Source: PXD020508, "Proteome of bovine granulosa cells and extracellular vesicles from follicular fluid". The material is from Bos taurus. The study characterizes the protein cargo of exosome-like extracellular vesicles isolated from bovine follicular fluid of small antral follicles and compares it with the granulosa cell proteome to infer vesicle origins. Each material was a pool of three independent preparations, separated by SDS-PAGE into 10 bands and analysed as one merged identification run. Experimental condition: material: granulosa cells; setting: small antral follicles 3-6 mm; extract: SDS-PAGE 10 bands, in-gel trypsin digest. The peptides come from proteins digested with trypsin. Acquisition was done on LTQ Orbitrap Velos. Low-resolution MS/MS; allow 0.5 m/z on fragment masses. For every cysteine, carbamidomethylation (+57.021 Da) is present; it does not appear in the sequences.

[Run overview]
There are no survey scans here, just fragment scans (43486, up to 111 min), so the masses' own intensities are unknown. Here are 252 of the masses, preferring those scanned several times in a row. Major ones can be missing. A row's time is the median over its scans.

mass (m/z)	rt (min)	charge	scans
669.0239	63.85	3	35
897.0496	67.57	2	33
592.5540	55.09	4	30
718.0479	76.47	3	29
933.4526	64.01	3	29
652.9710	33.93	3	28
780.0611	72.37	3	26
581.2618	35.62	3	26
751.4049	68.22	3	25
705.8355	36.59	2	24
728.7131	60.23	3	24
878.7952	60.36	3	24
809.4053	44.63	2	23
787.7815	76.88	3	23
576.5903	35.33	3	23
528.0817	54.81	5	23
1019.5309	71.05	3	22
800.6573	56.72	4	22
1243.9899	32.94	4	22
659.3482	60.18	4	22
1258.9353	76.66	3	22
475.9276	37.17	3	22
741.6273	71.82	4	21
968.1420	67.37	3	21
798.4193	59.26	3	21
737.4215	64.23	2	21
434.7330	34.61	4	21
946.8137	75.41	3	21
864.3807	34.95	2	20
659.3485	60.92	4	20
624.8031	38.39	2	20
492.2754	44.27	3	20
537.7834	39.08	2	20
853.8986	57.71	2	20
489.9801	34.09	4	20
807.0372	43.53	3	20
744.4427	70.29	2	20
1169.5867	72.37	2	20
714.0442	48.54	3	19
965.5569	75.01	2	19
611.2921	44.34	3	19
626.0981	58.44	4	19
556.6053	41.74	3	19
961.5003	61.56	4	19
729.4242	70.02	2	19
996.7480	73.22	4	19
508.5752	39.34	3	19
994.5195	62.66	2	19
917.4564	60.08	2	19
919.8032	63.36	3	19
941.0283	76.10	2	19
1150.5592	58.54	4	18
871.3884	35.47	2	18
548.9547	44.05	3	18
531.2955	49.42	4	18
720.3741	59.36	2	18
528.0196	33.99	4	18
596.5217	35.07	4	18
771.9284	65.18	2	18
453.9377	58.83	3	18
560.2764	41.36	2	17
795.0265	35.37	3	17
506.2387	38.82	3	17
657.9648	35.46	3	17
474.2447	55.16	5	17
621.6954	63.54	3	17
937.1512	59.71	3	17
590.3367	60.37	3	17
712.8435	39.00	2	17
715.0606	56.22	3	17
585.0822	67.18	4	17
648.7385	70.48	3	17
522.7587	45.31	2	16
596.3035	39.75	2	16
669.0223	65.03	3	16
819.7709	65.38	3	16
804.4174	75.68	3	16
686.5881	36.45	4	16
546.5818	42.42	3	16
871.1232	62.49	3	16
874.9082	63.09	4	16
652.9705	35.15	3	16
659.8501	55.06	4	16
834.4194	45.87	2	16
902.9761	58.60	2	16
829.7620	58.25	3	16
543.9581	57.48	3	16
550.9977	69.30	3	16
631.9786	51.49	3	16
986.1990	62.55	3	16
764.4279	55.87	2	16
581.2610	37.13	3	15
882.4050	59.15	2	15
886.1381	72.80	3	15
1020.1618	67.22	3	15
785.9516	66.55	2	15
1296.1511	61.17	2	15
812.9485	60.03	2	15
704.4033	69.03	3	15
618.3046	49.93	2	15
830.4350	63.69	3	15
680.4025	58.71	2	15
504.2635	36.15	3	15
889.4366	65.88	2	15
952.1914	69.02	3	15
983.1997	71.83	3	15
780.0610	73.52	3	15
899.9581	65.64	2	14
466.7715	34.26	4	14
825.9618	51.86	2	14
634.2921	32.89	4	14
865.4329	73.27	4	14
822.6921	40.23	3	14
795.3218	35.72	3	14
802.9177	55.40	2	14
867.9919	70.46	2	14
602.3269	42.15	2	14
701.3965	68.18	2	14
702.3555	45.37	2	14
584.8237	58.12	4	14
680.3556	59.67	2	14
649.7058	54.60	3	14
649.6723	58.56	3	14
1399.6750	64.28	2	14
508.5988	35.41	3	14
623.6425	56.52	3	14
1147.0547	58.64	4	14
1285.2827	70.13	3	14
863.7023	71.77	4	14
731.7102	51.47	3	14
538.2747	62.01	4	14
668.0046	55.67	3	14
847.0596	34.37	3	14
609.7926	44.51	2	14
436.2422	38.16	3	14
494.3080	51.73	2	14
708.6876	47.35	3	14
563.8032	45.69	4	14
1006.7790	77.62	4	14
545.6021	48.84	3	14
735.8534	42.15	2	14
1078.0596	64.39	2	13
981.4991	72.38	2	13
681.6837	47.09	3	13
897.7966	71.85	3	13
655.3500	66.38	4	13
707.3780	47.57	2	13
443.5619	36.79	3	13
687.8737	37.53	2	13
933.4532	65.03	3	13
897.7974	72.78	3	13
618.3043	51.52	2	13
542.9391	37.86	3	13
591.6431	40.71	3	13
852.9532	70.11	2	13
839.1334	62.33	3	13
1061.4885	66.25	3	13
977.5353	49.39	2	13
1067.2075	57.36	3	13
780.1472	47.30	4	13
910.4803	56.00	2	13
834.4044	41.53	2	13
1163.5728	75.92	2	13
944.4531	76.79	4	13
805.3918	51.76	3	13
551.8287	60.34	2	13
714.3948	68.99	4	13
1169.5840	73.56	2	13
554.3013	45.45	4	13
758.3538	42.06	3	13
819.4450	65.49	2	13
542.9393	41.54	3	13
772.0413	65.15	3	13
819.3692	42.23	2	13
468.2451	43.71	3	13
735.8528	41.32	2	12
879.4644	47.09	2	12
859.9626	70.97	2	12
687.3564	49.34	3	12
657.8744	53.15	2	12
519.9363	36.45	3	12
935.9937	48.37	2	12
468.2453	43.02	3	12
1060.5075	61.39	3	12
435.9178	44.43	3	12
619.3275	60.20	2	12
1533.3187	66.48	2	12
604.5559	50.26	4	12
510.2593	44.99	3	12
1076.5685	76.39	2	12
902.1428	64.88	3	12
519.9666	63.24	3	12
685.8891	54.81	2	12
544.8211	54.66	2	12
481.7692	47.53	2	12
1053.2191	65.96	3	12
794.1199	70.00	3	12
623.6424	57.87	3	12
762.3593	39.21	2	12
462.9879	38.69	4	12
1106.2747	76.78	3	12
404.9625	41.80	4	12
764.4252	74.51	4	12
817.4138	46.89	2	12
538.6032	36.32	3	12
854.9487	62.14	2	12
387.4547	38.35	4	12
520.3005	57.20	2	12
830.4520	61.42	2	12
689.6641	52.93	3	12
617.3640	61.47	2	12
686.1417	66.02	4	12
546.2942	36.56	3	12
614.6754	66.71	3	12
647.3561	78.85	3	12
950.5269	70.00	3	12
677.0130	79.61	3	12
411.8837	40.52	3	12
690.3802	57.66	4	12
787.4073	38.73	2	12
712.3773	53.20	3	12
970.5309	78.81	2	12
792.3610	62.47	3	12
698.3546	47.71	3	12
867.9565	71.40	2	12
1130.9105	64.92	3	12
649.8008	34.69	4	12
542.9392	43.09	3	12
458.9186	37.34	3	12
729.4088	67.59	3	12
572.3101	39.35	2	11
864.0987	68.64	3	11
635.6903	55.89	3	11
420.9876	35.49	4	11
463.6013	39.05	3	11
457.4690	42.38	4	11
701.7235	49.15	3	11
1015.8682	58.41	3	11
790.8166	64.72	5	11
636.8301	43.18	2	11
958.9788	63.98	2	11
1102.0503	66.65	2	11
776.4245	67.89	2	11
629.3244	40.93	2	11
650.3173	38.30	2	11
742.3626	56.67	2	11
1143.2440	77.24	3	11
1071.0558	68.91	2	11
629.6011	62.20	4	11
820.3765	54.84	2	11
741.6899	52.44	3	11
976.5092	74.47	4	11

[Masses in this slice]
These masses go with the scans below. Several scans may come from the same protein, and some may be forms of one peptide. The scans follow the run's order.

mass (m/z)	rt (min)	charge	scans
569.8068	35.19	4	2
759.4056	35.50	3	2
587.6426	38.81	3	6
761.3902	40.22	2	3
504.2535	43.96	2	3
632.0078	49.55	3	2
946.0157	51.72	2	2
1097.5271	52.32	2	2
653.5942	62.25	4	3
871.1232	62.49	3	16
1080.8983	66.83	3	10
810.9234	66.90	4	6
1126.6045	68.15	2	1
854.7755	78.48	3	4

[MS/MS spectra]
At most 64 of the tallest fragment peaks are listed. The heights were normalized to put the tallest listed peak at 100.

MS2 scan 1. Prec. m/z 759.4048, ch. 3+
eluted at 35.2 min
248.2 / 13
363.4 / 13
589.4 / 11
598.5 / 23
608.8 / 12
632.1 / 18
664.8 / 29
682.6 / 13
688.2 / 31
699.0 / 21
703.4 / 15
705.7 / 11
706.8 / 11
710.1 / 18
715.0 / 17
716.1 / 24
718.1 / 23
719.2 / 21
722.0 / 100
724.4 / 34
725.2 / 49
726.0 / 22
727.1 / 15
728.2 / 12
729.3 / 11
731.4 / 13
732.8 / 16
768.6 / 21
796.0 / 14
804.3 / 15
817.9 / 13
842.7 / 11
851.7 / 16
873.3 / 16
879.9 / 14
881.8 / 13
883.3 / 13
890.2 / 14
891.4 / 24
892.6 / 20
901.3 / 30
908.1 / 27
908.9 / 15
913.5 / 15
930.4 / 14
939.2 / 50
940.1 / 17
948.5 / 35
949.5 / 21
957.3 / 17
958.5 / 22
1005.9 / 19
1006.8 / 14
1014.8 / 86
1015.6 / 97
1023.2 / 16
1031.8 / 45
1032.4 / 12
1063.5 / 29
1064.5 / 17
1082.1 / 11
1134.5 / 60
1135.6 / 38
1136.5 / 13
First choice: ITGKNQVTATKADGSTQVIDTK, probability 99%
Peak annotations: y21+++ (722.0), b20++ (1014.8), y11 (1134.5), y18++ (939.2), y20++ (1031.8), y11 isotope (1135.6), y9 (948.5), b7-NH3 (724.4), y20+++ (688.2), b18++ (901.3), b13++ (664.8), y10 (1063.5), y8 (891.4), y14++ (718.1), y9 isotope (949.5), y15++ (768.6), b20-H2O++ (1005.9), y12++ (632.1), y10 isotope (1064.5), b17++ (851.7), y7 (804.3), y6 (703.4), b9 (913.5), y16++ (817.9), y2 (248.2), y21++ (1082.1)

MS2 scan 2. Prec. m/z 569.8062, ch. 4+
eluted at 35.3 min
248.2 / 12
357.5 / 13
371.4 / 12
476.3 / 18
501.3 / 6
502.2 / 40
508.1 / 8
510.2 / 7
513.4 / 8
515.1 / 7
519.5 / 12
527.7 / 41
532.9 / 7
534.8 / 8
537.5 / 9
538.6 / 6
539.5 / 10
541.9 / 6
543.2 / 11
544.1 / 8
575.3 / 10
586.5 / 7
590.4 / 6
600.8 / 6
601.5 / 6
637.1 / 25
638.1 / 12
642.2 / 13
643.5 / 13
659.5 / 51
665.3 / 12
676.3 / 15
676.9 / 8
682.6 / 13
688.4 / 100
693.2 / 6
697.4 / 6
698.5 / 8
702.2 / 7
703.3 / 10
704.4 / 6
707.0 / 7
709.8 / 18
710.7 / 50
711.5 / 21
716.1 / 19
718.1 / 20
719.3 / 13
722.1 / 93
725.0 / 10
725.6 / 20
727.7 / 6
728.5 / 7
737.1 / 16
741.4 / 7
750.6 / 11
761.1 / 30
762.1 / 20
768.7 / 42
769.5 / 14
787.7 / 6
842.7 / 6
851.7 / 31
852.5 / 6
The same neutral mass as scan 1, in a different charge state and at about the same time. Shared peaks include scan 1's b17++, y2, y6, y14++, y15++, y20+++ and y21+++.
First choice: ITGKNQVTATKADGSTQVIDTK, probability 99%
Peak annotations: y20+++ (688.4), y21+++ (722.1), b21+++ (710.7), y15++ (768.7), b17++ (851.7), y14++ (718.1), y4 (476.3), b15++ (737.1), b6 (642.2), y13++ (682.6), y2 (248.2), b13++ (665.3), b7++ (371.4), y5 (575.3), y6 (703.3), b10++ (508.1), b7 (741.4), y6 isotope (704.4)

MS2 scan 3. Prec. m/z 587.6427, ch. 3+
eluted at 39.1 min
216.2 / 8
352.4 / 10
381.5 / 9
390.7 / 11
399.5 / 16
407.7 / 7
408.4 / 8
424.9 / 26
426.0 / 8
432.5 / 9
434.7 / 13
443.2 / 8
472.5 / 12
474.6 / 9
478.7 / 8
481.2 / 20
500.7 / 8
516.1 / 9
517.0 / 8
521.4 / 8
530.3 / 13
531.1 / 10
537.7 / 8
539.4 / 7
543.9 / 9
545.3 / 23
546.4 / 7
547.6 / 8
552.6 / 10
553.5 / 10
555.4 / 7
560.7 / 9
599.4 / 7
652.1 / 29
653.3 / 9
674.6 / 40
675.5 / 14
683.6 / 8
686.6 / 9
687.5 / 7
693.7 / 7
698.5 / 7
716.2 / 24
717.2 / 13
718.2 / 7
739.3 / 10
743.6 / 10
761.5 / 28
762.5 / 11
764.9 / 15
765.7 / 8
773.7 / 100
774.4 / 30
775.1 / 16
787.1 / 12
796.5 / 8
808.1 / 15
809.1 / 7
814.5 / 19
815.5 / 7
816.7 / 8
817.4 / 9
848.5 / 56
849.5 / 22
First choice: SQDKLNQVSSEIREK, probability 99%
Peak annotations: y13++ (773.7), y7 (848.5), y5 (674.6), y11++ (652.1), y6 (761.5), y7++ (424.9), y12++ (716.2), y4 (545.3), y7 isotope (849.5), b7 (814.5), b14++ (808.1), y5 isotope (675.5), y6 isotope (762.5), b13++ or y6-H2O (743.6), y8++ (474.6), y6++ (381.5), b9++ (500.7), b2 (216.2), b7-H2O (796.5), b5-NH3 (555.4), b7++ (407.7), b7 isotope (815.5), y4 isotope (546.4)

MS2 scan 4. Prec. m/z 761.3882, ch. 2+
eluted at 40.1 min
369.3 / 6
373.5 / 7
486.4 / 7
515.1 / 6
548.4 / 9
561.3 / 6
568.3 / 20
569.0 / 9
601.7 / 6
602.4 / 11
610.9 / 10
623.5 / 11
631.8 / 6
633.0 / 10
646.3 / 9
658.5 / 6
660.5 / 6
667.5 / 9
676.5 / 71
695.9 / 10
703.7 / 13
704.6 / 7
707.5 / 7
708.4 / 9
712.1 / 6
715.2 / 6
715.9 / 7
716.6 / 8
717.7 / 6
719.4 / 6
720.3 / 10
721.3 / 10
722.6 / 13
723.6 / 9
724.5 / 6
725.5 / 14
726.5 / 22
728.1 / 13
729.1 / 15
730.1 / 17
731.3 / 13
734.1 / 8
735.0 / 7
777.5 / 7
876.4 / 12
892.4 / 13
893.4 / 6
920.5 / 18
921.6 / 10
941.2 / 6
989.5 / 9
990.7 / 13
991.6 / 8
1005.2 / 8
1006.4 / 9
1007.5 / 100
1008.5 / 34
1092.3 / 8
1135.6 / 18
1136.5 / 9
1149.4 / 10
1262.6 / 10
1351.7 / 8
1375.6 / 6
First choice: AVSEKSCNCLLLK, probability 99%
Peak annotations: y8 (1007.5), y11++ (676.5), y8 isotope (1008.5), y9++ (568.3), y9 (1135.6), y7 (920.5), b8 (876.4), b6 (602.4), b11 (1262.6), y10++ (633.0), b10 (1149.4), y7 isotope (921.6), y5 (646.3), y8-H2O (989.5), y9 isotope (1136.5), y11 (1351.7), y4 (486.4), b5 (515.1), b4-H2O (369.3), b11++ (631.8), b12 (1375.6)

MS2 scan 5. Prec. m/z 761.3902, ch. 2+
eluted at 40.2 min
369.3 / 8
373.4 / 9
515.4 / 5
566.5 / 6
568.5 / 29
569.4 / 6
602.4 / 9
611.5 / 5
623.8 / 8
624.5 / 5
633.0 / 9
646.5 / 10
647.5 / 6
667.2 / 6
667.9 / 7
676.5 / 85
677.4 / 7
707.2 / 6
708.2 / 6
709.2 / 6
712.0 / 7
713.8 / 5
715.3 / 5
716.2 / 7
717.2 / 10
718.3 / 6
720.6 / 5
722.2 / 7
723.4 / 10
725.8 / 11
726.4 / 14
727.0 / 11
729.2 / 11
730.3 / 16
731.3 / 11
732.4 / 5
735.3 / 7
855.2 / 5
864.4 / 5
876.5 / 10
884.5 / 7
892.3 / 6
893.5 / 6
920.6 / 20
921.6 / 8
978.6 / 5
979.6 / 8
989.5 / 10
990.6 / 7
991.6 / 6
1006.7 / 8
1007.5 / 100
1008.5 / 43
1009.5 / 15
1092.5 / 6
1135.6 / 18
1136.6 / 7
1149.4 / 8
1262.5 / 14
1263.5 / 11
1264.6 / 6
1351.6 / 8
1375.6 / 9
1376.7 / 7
The same precursor as scan 4 and at about the same time. Shared peaks include that scan's y5, y7, y8, y9, y9++, y10++, y11 and y11++.
First choice: AVSEKSCNCLLLK, probability 99%
Peak annotations: y8 (1007.5), y11++ (676.5), y8 isotope (1008.5), y9++ (568.5), y7 (920.6), y9 (1135.6), b11 (1262.5), b11 isotope (1263.5), y12++ (725.8), y5 (646.5), y8-H2O (989.5), y12-H2O++ (717.2), b8 (876.5), y10++ (633.0), b6 (602.4), b12 (1375.6), y3 (373.4), y11 (1351.6), y7 isotope (921.6), b4-H2O (369.3), y9 isotope (1136.6), b12 isotope (1376.7), y5 isotope (647.5), b5 (515.4)

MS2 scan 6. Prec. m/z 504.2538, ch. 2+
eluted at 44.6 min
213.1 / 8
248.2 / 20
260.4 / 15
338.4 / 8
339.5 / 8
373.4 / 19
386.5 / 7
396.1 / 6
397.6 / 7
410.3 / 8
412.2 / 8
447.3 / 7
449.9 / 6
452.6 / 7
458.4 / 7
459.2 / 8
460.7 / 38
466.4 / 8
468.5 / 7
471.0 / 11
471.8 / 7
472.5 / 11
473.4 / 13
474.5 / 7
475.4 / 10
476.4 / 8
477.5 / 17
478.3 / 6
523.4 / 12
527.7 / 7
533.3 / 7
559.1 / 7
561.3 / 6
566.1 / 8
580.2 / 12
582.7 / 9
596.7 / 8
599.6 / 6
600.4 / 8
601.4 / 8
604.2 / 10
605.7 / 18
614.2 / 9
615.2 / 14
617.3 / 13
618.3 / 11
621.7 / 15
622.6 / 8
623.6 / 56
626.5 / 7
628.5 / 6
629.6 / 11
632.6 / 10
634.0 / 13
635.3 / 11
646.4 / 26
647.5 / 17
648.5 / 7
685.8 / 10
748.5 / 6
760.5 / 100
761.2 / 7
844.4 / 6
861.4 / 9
Compared with scan 4, this peptide measures about 514.27 Da lighter. Recurring here: that scan's y5. Shifted by that mass: scan 4's b10 to 635.3 (b5 here), b11 to 748.5 (b6 here), b12 to 861.4 (b7 here).
First choice: SCNCLLLK, probability 99%
Peak annotations: y6 (760.5), y7++ (460.7), y5 (646.4), b2 (248.2), y3 (373.4), y2 (260.4), b5-H2O (617.3), b5 (635.3), b7 (861.4), y5-H2O (628.5), b6 (748.5), b7-NH3 (844.4)

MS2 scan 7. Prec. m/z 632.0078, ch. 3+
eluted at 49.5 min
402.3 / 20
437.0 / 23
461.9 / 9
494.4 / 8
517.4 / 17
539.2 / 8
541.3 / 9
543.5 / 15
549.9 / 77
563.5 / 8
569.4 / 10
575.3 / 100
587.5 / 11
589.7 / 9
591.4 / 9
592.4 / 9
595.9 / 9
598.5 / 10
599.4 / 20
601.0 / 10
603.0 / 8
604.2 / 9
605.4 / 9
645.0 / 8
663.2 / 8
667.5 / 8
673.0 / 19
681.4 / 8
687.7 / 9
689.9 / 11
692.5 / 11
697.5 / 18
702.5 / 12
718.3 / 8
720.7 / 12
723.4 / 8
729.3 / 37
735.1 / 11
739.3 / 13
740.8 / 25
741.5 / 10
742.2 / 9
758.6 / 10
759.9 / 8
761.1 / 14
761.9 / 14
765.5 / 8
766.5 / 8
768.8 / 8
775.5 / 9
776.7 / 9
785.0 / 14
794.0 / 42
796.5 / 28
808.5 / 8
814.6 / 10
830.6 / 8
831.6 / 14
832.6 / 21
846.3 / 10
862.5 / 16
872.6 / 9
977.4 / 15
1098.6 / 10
First choice: GIHELFVPENKLDQVR, probability 99%
Peak annotations: y14+++ (575.3), y9++ (549.9), y13++ (794.0), y12++ (729.3), b7 (796.5), y10++ (599.4), y3 (402.3), y11++ (673.0), b6 (697.5), y4 (517.4), y14++ (862.5), y6 (758.6), y9 (1098.6), y6-NH3 (741.5), y7 (872.6)

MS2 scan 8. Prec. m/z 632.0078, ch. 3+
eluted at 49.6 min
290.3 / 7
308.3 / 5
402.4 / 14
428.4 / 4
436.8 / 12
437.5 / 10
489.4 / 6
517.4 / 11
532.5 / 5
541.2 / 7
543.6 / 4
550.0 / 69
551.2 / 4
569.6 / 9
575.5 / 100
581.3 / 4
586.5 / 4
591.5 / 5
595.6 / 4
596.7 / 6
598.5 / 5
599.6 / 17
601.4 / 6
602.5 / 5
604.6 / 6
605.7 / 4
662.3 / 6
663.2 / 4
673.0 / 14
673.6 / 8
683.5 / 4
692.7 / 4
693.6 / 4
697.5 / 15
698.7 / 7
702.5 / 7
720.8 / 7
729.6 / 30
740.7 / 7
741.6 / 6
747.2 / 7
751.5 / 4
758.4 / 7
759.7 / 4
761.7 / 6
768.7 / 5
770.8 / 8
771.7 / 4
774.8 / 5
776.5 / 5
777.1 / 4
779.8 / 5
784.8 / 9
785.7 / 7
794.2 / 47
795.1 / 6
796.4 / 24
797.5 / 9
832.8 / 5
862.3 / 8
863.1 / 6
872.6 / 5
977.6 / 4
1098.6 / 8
Same precursor as scan 7 and at about the same time. Recurring here: scan 7's y7, y9, y9++, y10++, y11++, y12++, y13++ and y14+++.
First choice: GIHELFVPENKLDQVR, probability 99%
Peak annotations: y14+++ (575.5), y9++ (550.0), y13++ (794.2), y12++ (729.6), b7 (796.4), y10++ (599.6), b6 (697.5), y3 (402.4), y11++ (673.0), y7++ (436.8), y4 (517.4), y13-H2O++ (784.8), b7 isotope (797.5), y9 (1098.6), y6 (758.4), b6 isotope (698.7), y7 (872.6)

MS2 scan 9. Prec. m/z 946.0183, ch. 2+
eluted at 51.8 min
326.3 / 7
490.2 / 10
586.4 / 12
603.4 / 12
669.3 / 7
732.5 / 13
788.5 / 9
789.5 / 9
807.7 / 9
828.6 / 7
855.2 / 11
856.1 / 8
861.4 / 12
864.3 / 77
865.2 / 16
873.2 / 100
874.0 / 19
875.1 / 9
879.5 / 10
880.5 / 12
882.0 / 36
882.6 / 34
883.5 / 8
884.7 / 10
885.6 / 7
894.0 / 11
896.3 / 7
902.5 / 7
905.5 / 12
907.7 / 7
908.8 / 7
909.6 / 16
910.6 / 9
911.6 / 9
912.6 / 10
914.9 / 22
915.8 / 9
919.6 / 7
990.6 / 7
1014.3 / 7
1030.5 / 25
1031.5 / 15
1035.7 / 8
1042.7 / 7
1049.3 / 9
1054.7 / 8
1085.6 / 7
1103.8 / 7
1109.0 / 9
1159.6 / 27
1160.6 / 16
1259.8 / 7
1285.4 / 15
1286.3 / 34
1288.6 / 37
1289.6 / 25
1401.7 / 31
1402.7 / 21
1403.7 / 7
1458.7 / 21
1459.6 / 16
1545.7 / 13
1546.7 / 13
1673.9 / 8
First choice: YNQILRIEEELGSKAK, probability 99%
Peak annotations: b15++ (873.2), y15++ (864.3), b10 (1288.6), b11 (1401.7), b9 (1159.6), b8 (1030.5), b10 isotope (1289.6), b11 isotope (1402.7), b12 (1458.7), b12 isotope (1459.6), b9 isotope (1160.6), b8 isotope (1031.5), b13 (1545.7), y7 (732.5), b13 isotope (1546.7), y8 (861.4), y6-NH3 (586.4), y6 (603.4), y5 (490.2), b6 (788.5), y14++ (807.7), b14 (1673.9), y9 (990.6), y10-H2O (1085.6), y11 (1259.8)

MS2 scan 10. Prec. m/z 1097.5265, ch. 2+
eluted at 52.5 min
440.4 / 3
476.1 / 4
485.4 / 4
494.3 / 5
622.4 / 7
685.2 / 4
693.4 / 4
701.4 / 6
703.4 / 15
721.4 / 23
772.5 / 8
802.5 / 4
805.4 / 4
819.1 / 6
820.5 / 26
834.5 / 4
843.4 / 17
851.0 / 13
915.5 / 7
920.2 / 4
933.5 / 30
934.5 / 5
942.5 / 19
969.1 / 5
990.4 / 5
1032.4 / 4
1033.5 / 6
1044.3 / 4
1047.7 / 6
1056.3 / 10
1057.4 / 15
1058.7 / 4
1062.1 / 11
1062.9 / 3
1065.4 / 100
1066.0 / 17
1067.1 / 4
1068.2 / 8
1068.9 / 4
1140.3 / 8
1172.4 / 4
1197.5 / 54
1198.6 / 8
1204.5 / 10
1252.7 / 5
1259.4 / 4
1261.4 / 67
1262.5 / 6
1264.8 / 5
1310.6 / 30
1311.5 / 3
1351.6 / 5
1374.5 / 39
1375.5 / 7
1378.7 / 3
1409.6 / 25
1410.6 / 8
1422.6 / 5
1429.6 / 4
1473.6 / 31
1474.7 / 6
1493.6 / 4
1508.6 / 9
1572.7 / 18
First choice: AGYSDKVVIGM[Oxidation]DVAASEFYR, probability 99%
Peak annotations: y11 (1261.4), y12 (1374.5), y13 (1473.6), b9 (933.5), b8 (820.5), b7 (721.4), y8 (942.5), y14 (1572.7), y7 (843.4), b7-H2O (703.4), y9 (1057.4), y15++ (851.0), y19++ (1062.1), y10 (1204.5), y6 (772.5), y12 isotope (1375.5), b9-H2O (915.5), b6 (622.4), y5 (701.4), y18++ (1033.5), y13 isotope (1474.7), y11 isotope (1262.5), b12 (1252.7), b5 (494.3), b10 (990.4), b14 (1422.6), b13 (1351.6), b9 isotope (934.5), b5-H2O (476.1), a7 (693.4), b8-H2O (802.5), y3 (485.4), b15 (1493.6)

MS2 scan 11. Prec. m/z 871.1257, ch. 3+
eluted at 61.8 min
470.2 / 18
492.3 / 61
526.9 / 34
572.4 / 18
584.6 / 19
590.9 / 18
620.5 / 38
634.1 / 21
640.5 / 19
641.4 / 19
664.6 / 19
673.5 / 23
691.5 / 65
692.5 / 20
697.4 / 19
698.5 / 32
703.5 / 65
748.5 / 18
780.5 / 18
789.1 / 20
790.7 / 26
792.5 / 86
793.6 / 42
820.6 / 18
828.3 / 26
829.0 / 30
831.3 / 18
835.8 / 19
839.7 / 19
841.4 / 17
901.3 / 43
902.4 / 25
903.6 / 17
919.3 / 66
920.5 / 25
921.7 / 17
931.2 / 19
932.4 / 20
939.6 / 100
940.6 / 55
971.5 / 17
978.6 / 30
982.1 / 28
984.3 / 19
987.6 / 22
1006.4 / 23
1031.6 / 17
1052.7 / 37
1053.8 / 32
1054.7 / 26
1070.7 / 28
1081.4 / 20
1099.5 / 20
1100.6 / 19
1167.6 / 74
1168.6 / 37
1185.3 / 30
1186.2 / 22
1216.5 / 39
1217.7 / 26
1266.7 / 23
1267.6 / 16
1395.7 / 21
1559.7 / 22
First choice: EIFDSRGNPTVEVDLFTAKGLFR, probability 99%
Peak annotations: y8 (939.6), y7 (792.5), y10 (1167.6), b8 (919.3), y6 (691.5), y19+++ (703.5), y4 (492.3), y8 isotope (940.6), y7 isotope (793.6), y5 (620.5), y10 isotope (1168.6), y9 (1052.7), y12++ (698.5), y21++ (1185.3), y21+++ (790.7), b8 isotope (920.5), b12++ or y6-H2O (673.5), y11 (1266.7), b18-H2O++ (987.6), b14 (1559.7), y12 (1395.7), y11++ (634.1), b10-H2O (1099.5), y17++ (932.4), y6 isotope (692.5), y10++ (584.6), b14++ (780.5), y11 isotope (1267.6)

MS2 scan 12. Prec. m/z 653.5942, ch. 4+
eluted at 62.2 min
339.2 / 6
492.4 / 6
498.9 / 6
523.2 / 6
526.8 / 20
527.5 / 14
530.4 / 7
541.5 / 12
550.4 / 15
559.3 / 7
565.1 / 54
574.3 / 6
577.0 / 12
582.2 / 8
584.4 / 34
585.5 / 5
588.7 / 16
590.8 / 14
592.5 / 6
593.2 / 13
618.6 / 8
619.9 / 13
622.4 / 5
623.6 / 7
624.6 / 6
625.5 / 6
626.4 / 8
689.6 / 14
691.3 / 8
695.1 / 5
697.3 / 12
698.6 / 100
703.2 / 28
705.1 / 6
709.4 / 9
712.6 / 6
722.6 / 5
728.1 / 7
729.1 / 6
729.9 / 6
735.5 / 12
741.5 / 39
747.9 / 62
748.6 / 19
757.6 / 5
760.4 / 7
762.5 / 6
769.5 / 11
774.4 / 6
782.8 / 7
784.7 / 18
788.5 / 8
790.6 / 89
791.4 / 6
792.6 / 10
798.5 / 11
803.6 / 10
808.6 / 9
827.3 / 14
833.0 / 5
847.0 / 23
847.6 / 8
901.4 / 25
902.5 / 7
The same neutral mass as scan 11, in a different charge state and at about the same time. Shared peaks include scan 11's y10++, y12++ and y21+++.
First choice: EIFDSRGNPTVEVDLFTAKGLFR, probability 99%
Peak annotations: y12++ (698.6), y21+++ (790.6), y13++ or b6 (747.9), y15+++ (565.1), y20+++ (741.5), y10++ (584.4), y15++ (847.0), y5 (619.9), y14++ (798.5), b13++ (722.6)

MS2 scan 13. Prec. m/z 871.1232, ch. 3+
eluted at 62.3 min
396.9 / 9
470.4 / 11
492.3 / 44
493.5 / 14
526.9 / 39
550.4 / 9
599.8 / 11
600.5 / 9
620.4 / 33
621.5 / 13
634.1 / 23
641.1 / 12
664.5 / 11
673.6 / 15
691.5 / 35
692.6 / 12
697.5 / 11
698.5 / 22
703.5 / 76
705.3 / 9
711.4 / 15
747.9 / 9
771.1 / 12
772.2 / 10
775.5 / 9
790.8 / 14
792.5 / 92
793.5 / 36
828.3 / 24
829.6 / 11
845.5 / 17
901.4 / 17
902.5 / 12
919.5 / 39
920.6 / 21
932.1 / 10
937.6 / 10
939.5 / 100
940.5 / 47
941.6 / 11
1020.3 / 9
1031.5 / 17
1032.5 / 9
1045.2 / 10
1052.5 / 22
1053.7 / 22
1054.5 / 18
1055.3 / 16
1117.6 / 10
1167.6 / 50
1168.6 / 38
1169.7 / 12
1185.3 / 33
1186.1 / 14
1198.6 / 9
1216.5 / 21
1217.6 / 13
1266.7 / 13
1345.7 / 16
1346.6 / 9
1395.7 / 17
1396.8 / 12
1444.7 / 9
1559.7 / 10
The same precursor as scan 11. Shared peaks include that scan's y9, y10, y11, y11++, y12, y12++, y19+++ and y21++.
First choice: EIFDSRGNPTVEVDLFTAKGLFR, probability 99%
Peak annotations: y8 (939.5), y7 (792.5), y19+++ (703.5), y10 (1167.6), y8 isotope (940.5), y4 (492.3), y9++ or y14-H2O+++ (526.9), b8 (919.5), y10 isotope (1168.6), y7 isotope (793.5), y6 (691.5), y21++ (1185.3), y5 (620.4), y11++ (634.1), y9 (1052.5), y12++ (698.5), b8 isotope (920.6), b11 (1216.5), b8-H2O or b16-H2O++ (901.4), y12 (1395.7), b12 (1345.7), b12++ (673.6), y4 isotope (493.5), y11 (1266.7), b11 isotope (1217.6), y5 isotope (621.5), y12 isotope (1396.8), y6 isotope (692.6), y8++ (470.4), b12-H2O++ (664.5), b11-H2O++ (599.8), b10 (1117.6), y19-H2O++ (1045.2), b14 (1559.7), b11-H2O (1198.6), b13 (1444.7), y7++ (396.9), y7-NH3 (775.5), y13++ (747.9), b12 isotope (1346.6)

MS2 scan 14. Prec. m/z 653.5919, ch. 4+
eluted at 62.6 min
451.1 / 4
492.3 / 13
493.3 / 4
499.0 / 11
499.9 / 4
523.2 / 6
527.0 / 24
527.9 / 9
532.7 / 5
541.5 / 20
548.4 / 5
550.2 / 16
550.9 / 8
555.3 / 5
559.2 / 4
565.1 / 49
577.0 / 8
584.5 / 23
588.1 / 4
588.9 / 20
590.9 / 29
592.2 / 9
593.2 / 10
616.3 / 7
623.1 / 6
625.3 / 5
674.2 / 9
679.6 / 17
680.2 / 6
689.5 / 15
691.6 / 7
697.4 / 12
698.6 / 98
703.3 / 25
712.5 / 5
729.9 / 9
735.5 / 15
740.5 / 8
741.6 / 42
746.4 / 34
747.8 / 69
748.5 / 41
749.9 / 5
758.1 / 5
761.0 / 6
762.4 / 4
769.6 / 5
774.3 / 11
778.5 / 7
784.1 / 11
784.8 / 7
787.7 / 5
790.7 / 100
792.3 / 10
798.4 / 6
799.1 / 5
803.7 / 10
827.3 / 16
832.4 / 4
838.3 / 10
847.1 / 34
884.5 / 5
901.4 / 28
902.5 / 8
The same precursor as scan 12 and at about the same time. The peaks in common include scan 12's y10++, y12++, y14++, y15++, y15+++, y20+++ and y21+++.
First choice: EIFDSRGNPTVEVDLFTAKGLFR, probability 99%
Peak annotations: y21+++ (790.7), y12++ (698.6), y13++ (747.8), y15+++ (565.1), y20+++ (741.6), y15++ (847.1), b8-H2O or b16-H2O++ (901.4), y19+++ (703.3), y10++ (584.5), y4 (492.3), y7 (792.3), y14++ (798.4), y4 isotope (493.3)

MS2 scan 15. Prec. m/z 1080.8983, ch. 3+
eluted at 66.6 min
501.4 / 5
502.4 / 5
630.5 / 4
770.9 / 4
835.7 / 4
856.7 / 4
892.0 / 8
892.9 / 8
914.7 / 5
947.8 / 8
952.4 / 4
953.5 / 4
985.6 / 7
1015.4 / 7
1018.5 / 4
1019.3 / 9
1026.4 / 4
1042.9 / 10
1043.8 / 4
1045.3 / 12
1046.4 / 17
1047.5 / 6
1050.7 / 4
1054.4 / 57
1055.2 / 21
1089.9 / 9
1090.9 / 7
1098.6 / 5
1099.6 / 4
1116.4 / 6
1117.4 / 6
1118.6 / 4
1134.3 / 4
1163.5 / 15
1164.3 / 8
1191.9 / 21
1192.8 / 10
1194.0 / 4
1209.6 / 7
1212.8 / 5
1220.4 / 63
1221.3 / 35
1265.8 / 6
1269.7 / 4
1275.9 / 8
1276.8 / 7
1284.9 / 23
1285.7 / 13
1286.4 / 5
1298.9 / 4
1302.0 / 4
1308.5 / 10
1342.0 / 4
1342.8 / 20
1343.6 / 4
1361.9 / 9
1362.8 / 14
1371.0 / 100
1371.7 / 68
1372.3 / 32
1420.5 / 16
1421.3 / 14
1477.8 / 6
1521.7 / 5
First choice: DATNVGDEGGFAPNILENKEALELLKNAIGK, probability 99%
Peak annotations: y26++ (1371.0), y23++ (1220.4), y19++ (1054.4), y24++ (1284.9), y22++ (1191.9), b11-NH3 (1046.4), y27++ (1420.5), y21++ (1163.5), b11-H2O or y19-H2O++ (1045.3), y30+++ (1042.9), y29+++ (1019.3), y20++ (1089.9), y24-H2O++ (1275.9), y16++ (892.0), y9 (985.6), b11-NH3 isotope (1047.5), b12-NH3 (1117.4), b12-H2O (1116.4), y5 (502.4), b5 (501.4), y10 (1098.6), y8 (856.7), y12 (1298.9), y15++ (835.7), y10 isotope (1099.6), y6 (630.5), b12-NH3 isotope (1118.6), b12 (1134.3)

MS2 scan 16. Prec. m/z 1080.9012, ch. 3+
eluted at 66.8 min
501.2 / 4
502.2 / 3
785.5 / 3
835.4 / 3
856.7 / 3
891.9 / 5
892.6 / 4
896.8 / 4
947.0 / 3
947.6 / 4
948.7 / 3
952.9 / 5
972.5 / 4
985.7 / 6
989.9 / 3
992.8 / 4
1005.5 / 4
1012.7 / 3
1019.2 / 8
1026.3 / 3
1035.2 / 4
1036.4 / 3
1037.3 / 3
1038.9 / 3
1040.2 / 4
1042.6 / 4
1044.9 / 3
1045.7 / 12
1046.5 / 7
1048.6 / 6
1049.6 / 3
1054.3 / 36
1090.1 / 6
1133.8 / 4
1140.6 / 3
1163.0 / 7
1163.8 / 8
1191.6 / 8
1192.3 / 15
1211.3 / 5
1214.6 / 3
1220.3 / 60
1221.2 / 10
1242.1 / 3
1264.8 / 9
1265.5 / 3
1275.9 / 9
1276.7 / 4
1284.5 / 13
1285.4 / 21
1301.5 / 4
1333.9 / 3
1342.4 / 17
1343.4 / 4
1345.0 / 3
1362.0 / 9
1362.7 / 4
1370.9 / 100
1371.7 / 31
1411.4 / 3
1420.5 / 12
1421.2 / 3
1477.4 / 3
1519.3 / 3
Same precursor as scan 15 and at about the same time. Shared peaks include scan 15's y16++, y19++, y22++, y23++, y24++, y26++, y27++ and y29+++.
First choice: DATNVGDEGGFAPNILENKEALELLKNAIGK, probability 99%
Peak annotations: y26++ (1370.9), y23++ (1220.3), y19++ (1054.3), y25++ (1342.4), y24++ (1284.5), y27++ (1420.5), y24-H2O++ (1275.9), y26-H2O++ or b26-NH3++ (1362.0), y29+++ (1019.2), y22++ (1191.6), y9 (985.7), y16++ (891.9), y18++ (1005.5), b5 (501.2), y8 (856.7), y28++ (1477.4), y15++ (835.4), b13-NH3 (1214.6)

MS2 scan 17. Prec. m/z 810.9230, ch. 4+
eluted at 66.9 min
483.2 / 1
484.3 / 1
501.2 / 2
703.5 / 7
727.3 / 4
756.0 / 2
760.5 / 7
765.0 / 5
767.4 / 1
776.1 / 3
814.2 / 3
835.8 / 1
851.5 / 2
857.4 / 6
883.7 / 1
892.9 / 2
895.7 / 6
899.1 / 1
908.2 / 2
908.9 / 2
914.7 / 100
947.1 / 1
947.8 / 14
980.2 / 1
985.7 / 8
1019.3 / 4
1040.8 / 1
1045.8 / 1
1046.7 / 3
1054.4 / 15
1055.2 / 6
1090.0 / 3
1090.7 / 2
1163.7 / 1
The same neutral mass as scan 15, at another charge and at about the same time. Recurring here: that scan's b5, y9, y19++ and y20++.
First choice: DATNVGDEGGFAPNILENKEALELLKNAIGK, probability 90%
Peak annotations: y19++ (1054.4), y9 (985.7), y20++ (1090.0), y21+++ (776.1), b5 (501.2)

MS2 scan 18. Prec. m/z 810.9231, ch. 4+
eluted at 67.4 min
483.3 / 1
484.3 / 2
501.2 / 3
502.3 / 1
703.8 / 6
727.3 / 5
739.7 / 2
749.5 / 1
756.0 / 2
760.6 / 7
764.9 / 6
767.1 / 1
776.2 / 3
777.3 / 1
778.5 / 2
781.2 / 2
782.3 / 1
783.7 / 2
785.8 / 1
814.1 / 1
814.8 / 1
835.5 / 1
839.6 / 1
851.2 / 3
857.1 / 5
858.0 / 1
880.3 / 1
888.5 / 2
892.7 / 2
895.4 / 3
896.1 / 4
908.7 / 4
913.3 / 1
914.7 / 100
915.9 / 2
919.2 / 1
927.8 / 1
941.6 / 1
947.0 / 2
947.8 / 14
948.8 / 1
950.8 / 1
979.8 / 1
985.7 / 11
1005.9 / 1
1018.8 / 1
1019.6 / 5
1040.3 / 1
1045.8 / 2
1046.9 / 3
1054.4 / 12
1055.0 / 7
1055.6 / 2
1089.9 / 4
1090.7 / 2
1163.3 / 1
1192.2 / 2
The same precursor as scan 17. The peaks in common include scan 17's b5, y9, y19++ and y20++.
First choice: DATNVGDEGGFAPNILENKEALELLKNAIGK, probability 90%
Peak annotations: y19++ (1054.4), y9 (985.7), y24+++ (857.1), y20++ (1089.9), y25+++ (895.4), b5 (501.2)

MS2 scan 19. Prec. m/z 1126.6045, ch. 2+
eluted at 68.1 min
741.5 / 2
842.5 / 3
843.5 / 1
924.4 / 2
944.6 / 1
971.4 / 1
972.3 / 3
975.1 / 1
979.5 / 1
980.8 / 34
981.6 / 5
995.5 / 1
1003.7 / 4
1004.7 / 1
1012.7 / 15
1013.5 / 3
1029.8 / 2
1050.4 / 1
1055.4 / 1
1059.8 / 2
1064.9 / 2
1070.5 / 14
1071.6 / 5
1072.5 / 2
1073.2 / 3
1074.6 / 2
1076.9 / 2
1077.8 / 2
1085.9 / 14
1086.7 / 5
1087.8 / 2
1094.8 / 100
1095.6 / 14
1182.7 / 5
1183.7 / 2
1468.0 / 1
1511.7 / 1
First choice: LDLAGRDLTDYLM[Oxidation]KILTER, probability 90%
Peak annotations: y17++ (1012.7), b10 (1070.5), y9 (1182.7), b10 isotope (1071.6), y17-H2O++ (1003.7), y9 isotope (1183.7)

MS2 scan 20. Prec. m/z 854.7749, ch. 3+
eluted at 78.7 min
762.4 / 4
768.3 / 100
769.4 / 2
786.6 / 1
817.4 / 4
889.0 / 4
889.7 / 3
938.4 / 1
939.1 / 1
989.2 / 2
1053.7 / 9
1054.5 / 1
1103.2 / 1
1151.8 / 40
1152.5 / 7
First choice: IFPVETVVEEAIQCAEKIASNSK, probability 90%
Peak annotations: y21+++ (768.3), y21++ (1151.8), y19++ (1053.7), y22+++ (817.4), y16++ (889.0)

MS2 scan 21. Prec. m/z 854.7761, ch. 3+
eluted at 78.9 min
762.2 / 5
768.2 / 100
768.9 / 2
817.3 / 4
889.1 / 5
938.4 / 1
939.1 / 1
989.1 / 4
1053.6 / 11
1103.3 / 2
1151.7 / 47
The same precursor as scan 20 and at about the same time. The peaks in common include that scan's y16++, y19++, y21++, y21+++ and y22+++.
First choice: IFPVETVVEEAIQCAEKIASNSK, probability 90%
Peak annotations: y21+++ (768.2), y21++ (1151.7), y19++ (1053.6), y21-H2O+++ (762.2), y16++ (889.1), y22+++ (817.3), y18++ (989.1)

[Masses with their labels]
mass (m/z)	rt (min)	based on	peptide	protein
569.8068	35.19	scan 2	ITGKNQVTATKADGSTQVIDTK	DLD
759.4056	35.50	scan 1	ITGKNQVTATKADGSTQVIDTK	DLD
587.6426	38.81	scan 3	SQDKLNQVSSEIREK	HSD17B12
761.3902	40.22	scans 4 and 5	AVSEKSCNCLLLK	ENO1
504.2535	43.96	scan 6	SCNCLLLK	ENO1
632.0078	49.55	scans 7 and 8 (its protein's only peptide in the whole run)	GIHELFVPENKLDQVR	PAPSS2 (rests on one peptide)
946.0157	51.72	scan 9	YNQILRIEEELGSKAK	ENO1
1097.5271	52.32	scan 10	AGYSDKVVIGM[Oxidation]DVAASEFYR	ENO1
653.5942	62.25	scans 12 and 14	EIFDSRGNPTVEVDLFTAKGLFR	ENO1
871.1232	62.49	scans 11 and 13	EIFDSRGNPTVEVDLFTAKGLFR	ENO1
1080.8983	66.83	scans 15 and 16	DATNVGDEGGFAPNILENKEALELLKNAIGK	ENO1
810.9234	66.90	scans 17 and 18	DATNVGDEGGFAPNILENKEALELLKNAIGK	ENO1
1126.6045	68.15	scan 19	LDLAGRDLTDYLM[Oxidation]KILTER	ACTG1 (or a close relative)
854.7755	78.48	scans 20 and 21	IFPVETVVEEAIQCAEKIASNSK	ECHS1

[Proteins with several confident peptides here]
- Scans 4, 5, 6, 9, 10, 11, 12, 13, 14, 15, 16, 17 and 18: 6 peptides of Alpha-enolase (ENO1, Q9XSJ4). These scans cover residues 10-32, 203-253, 331-343 and 407-422 of its 434 residues.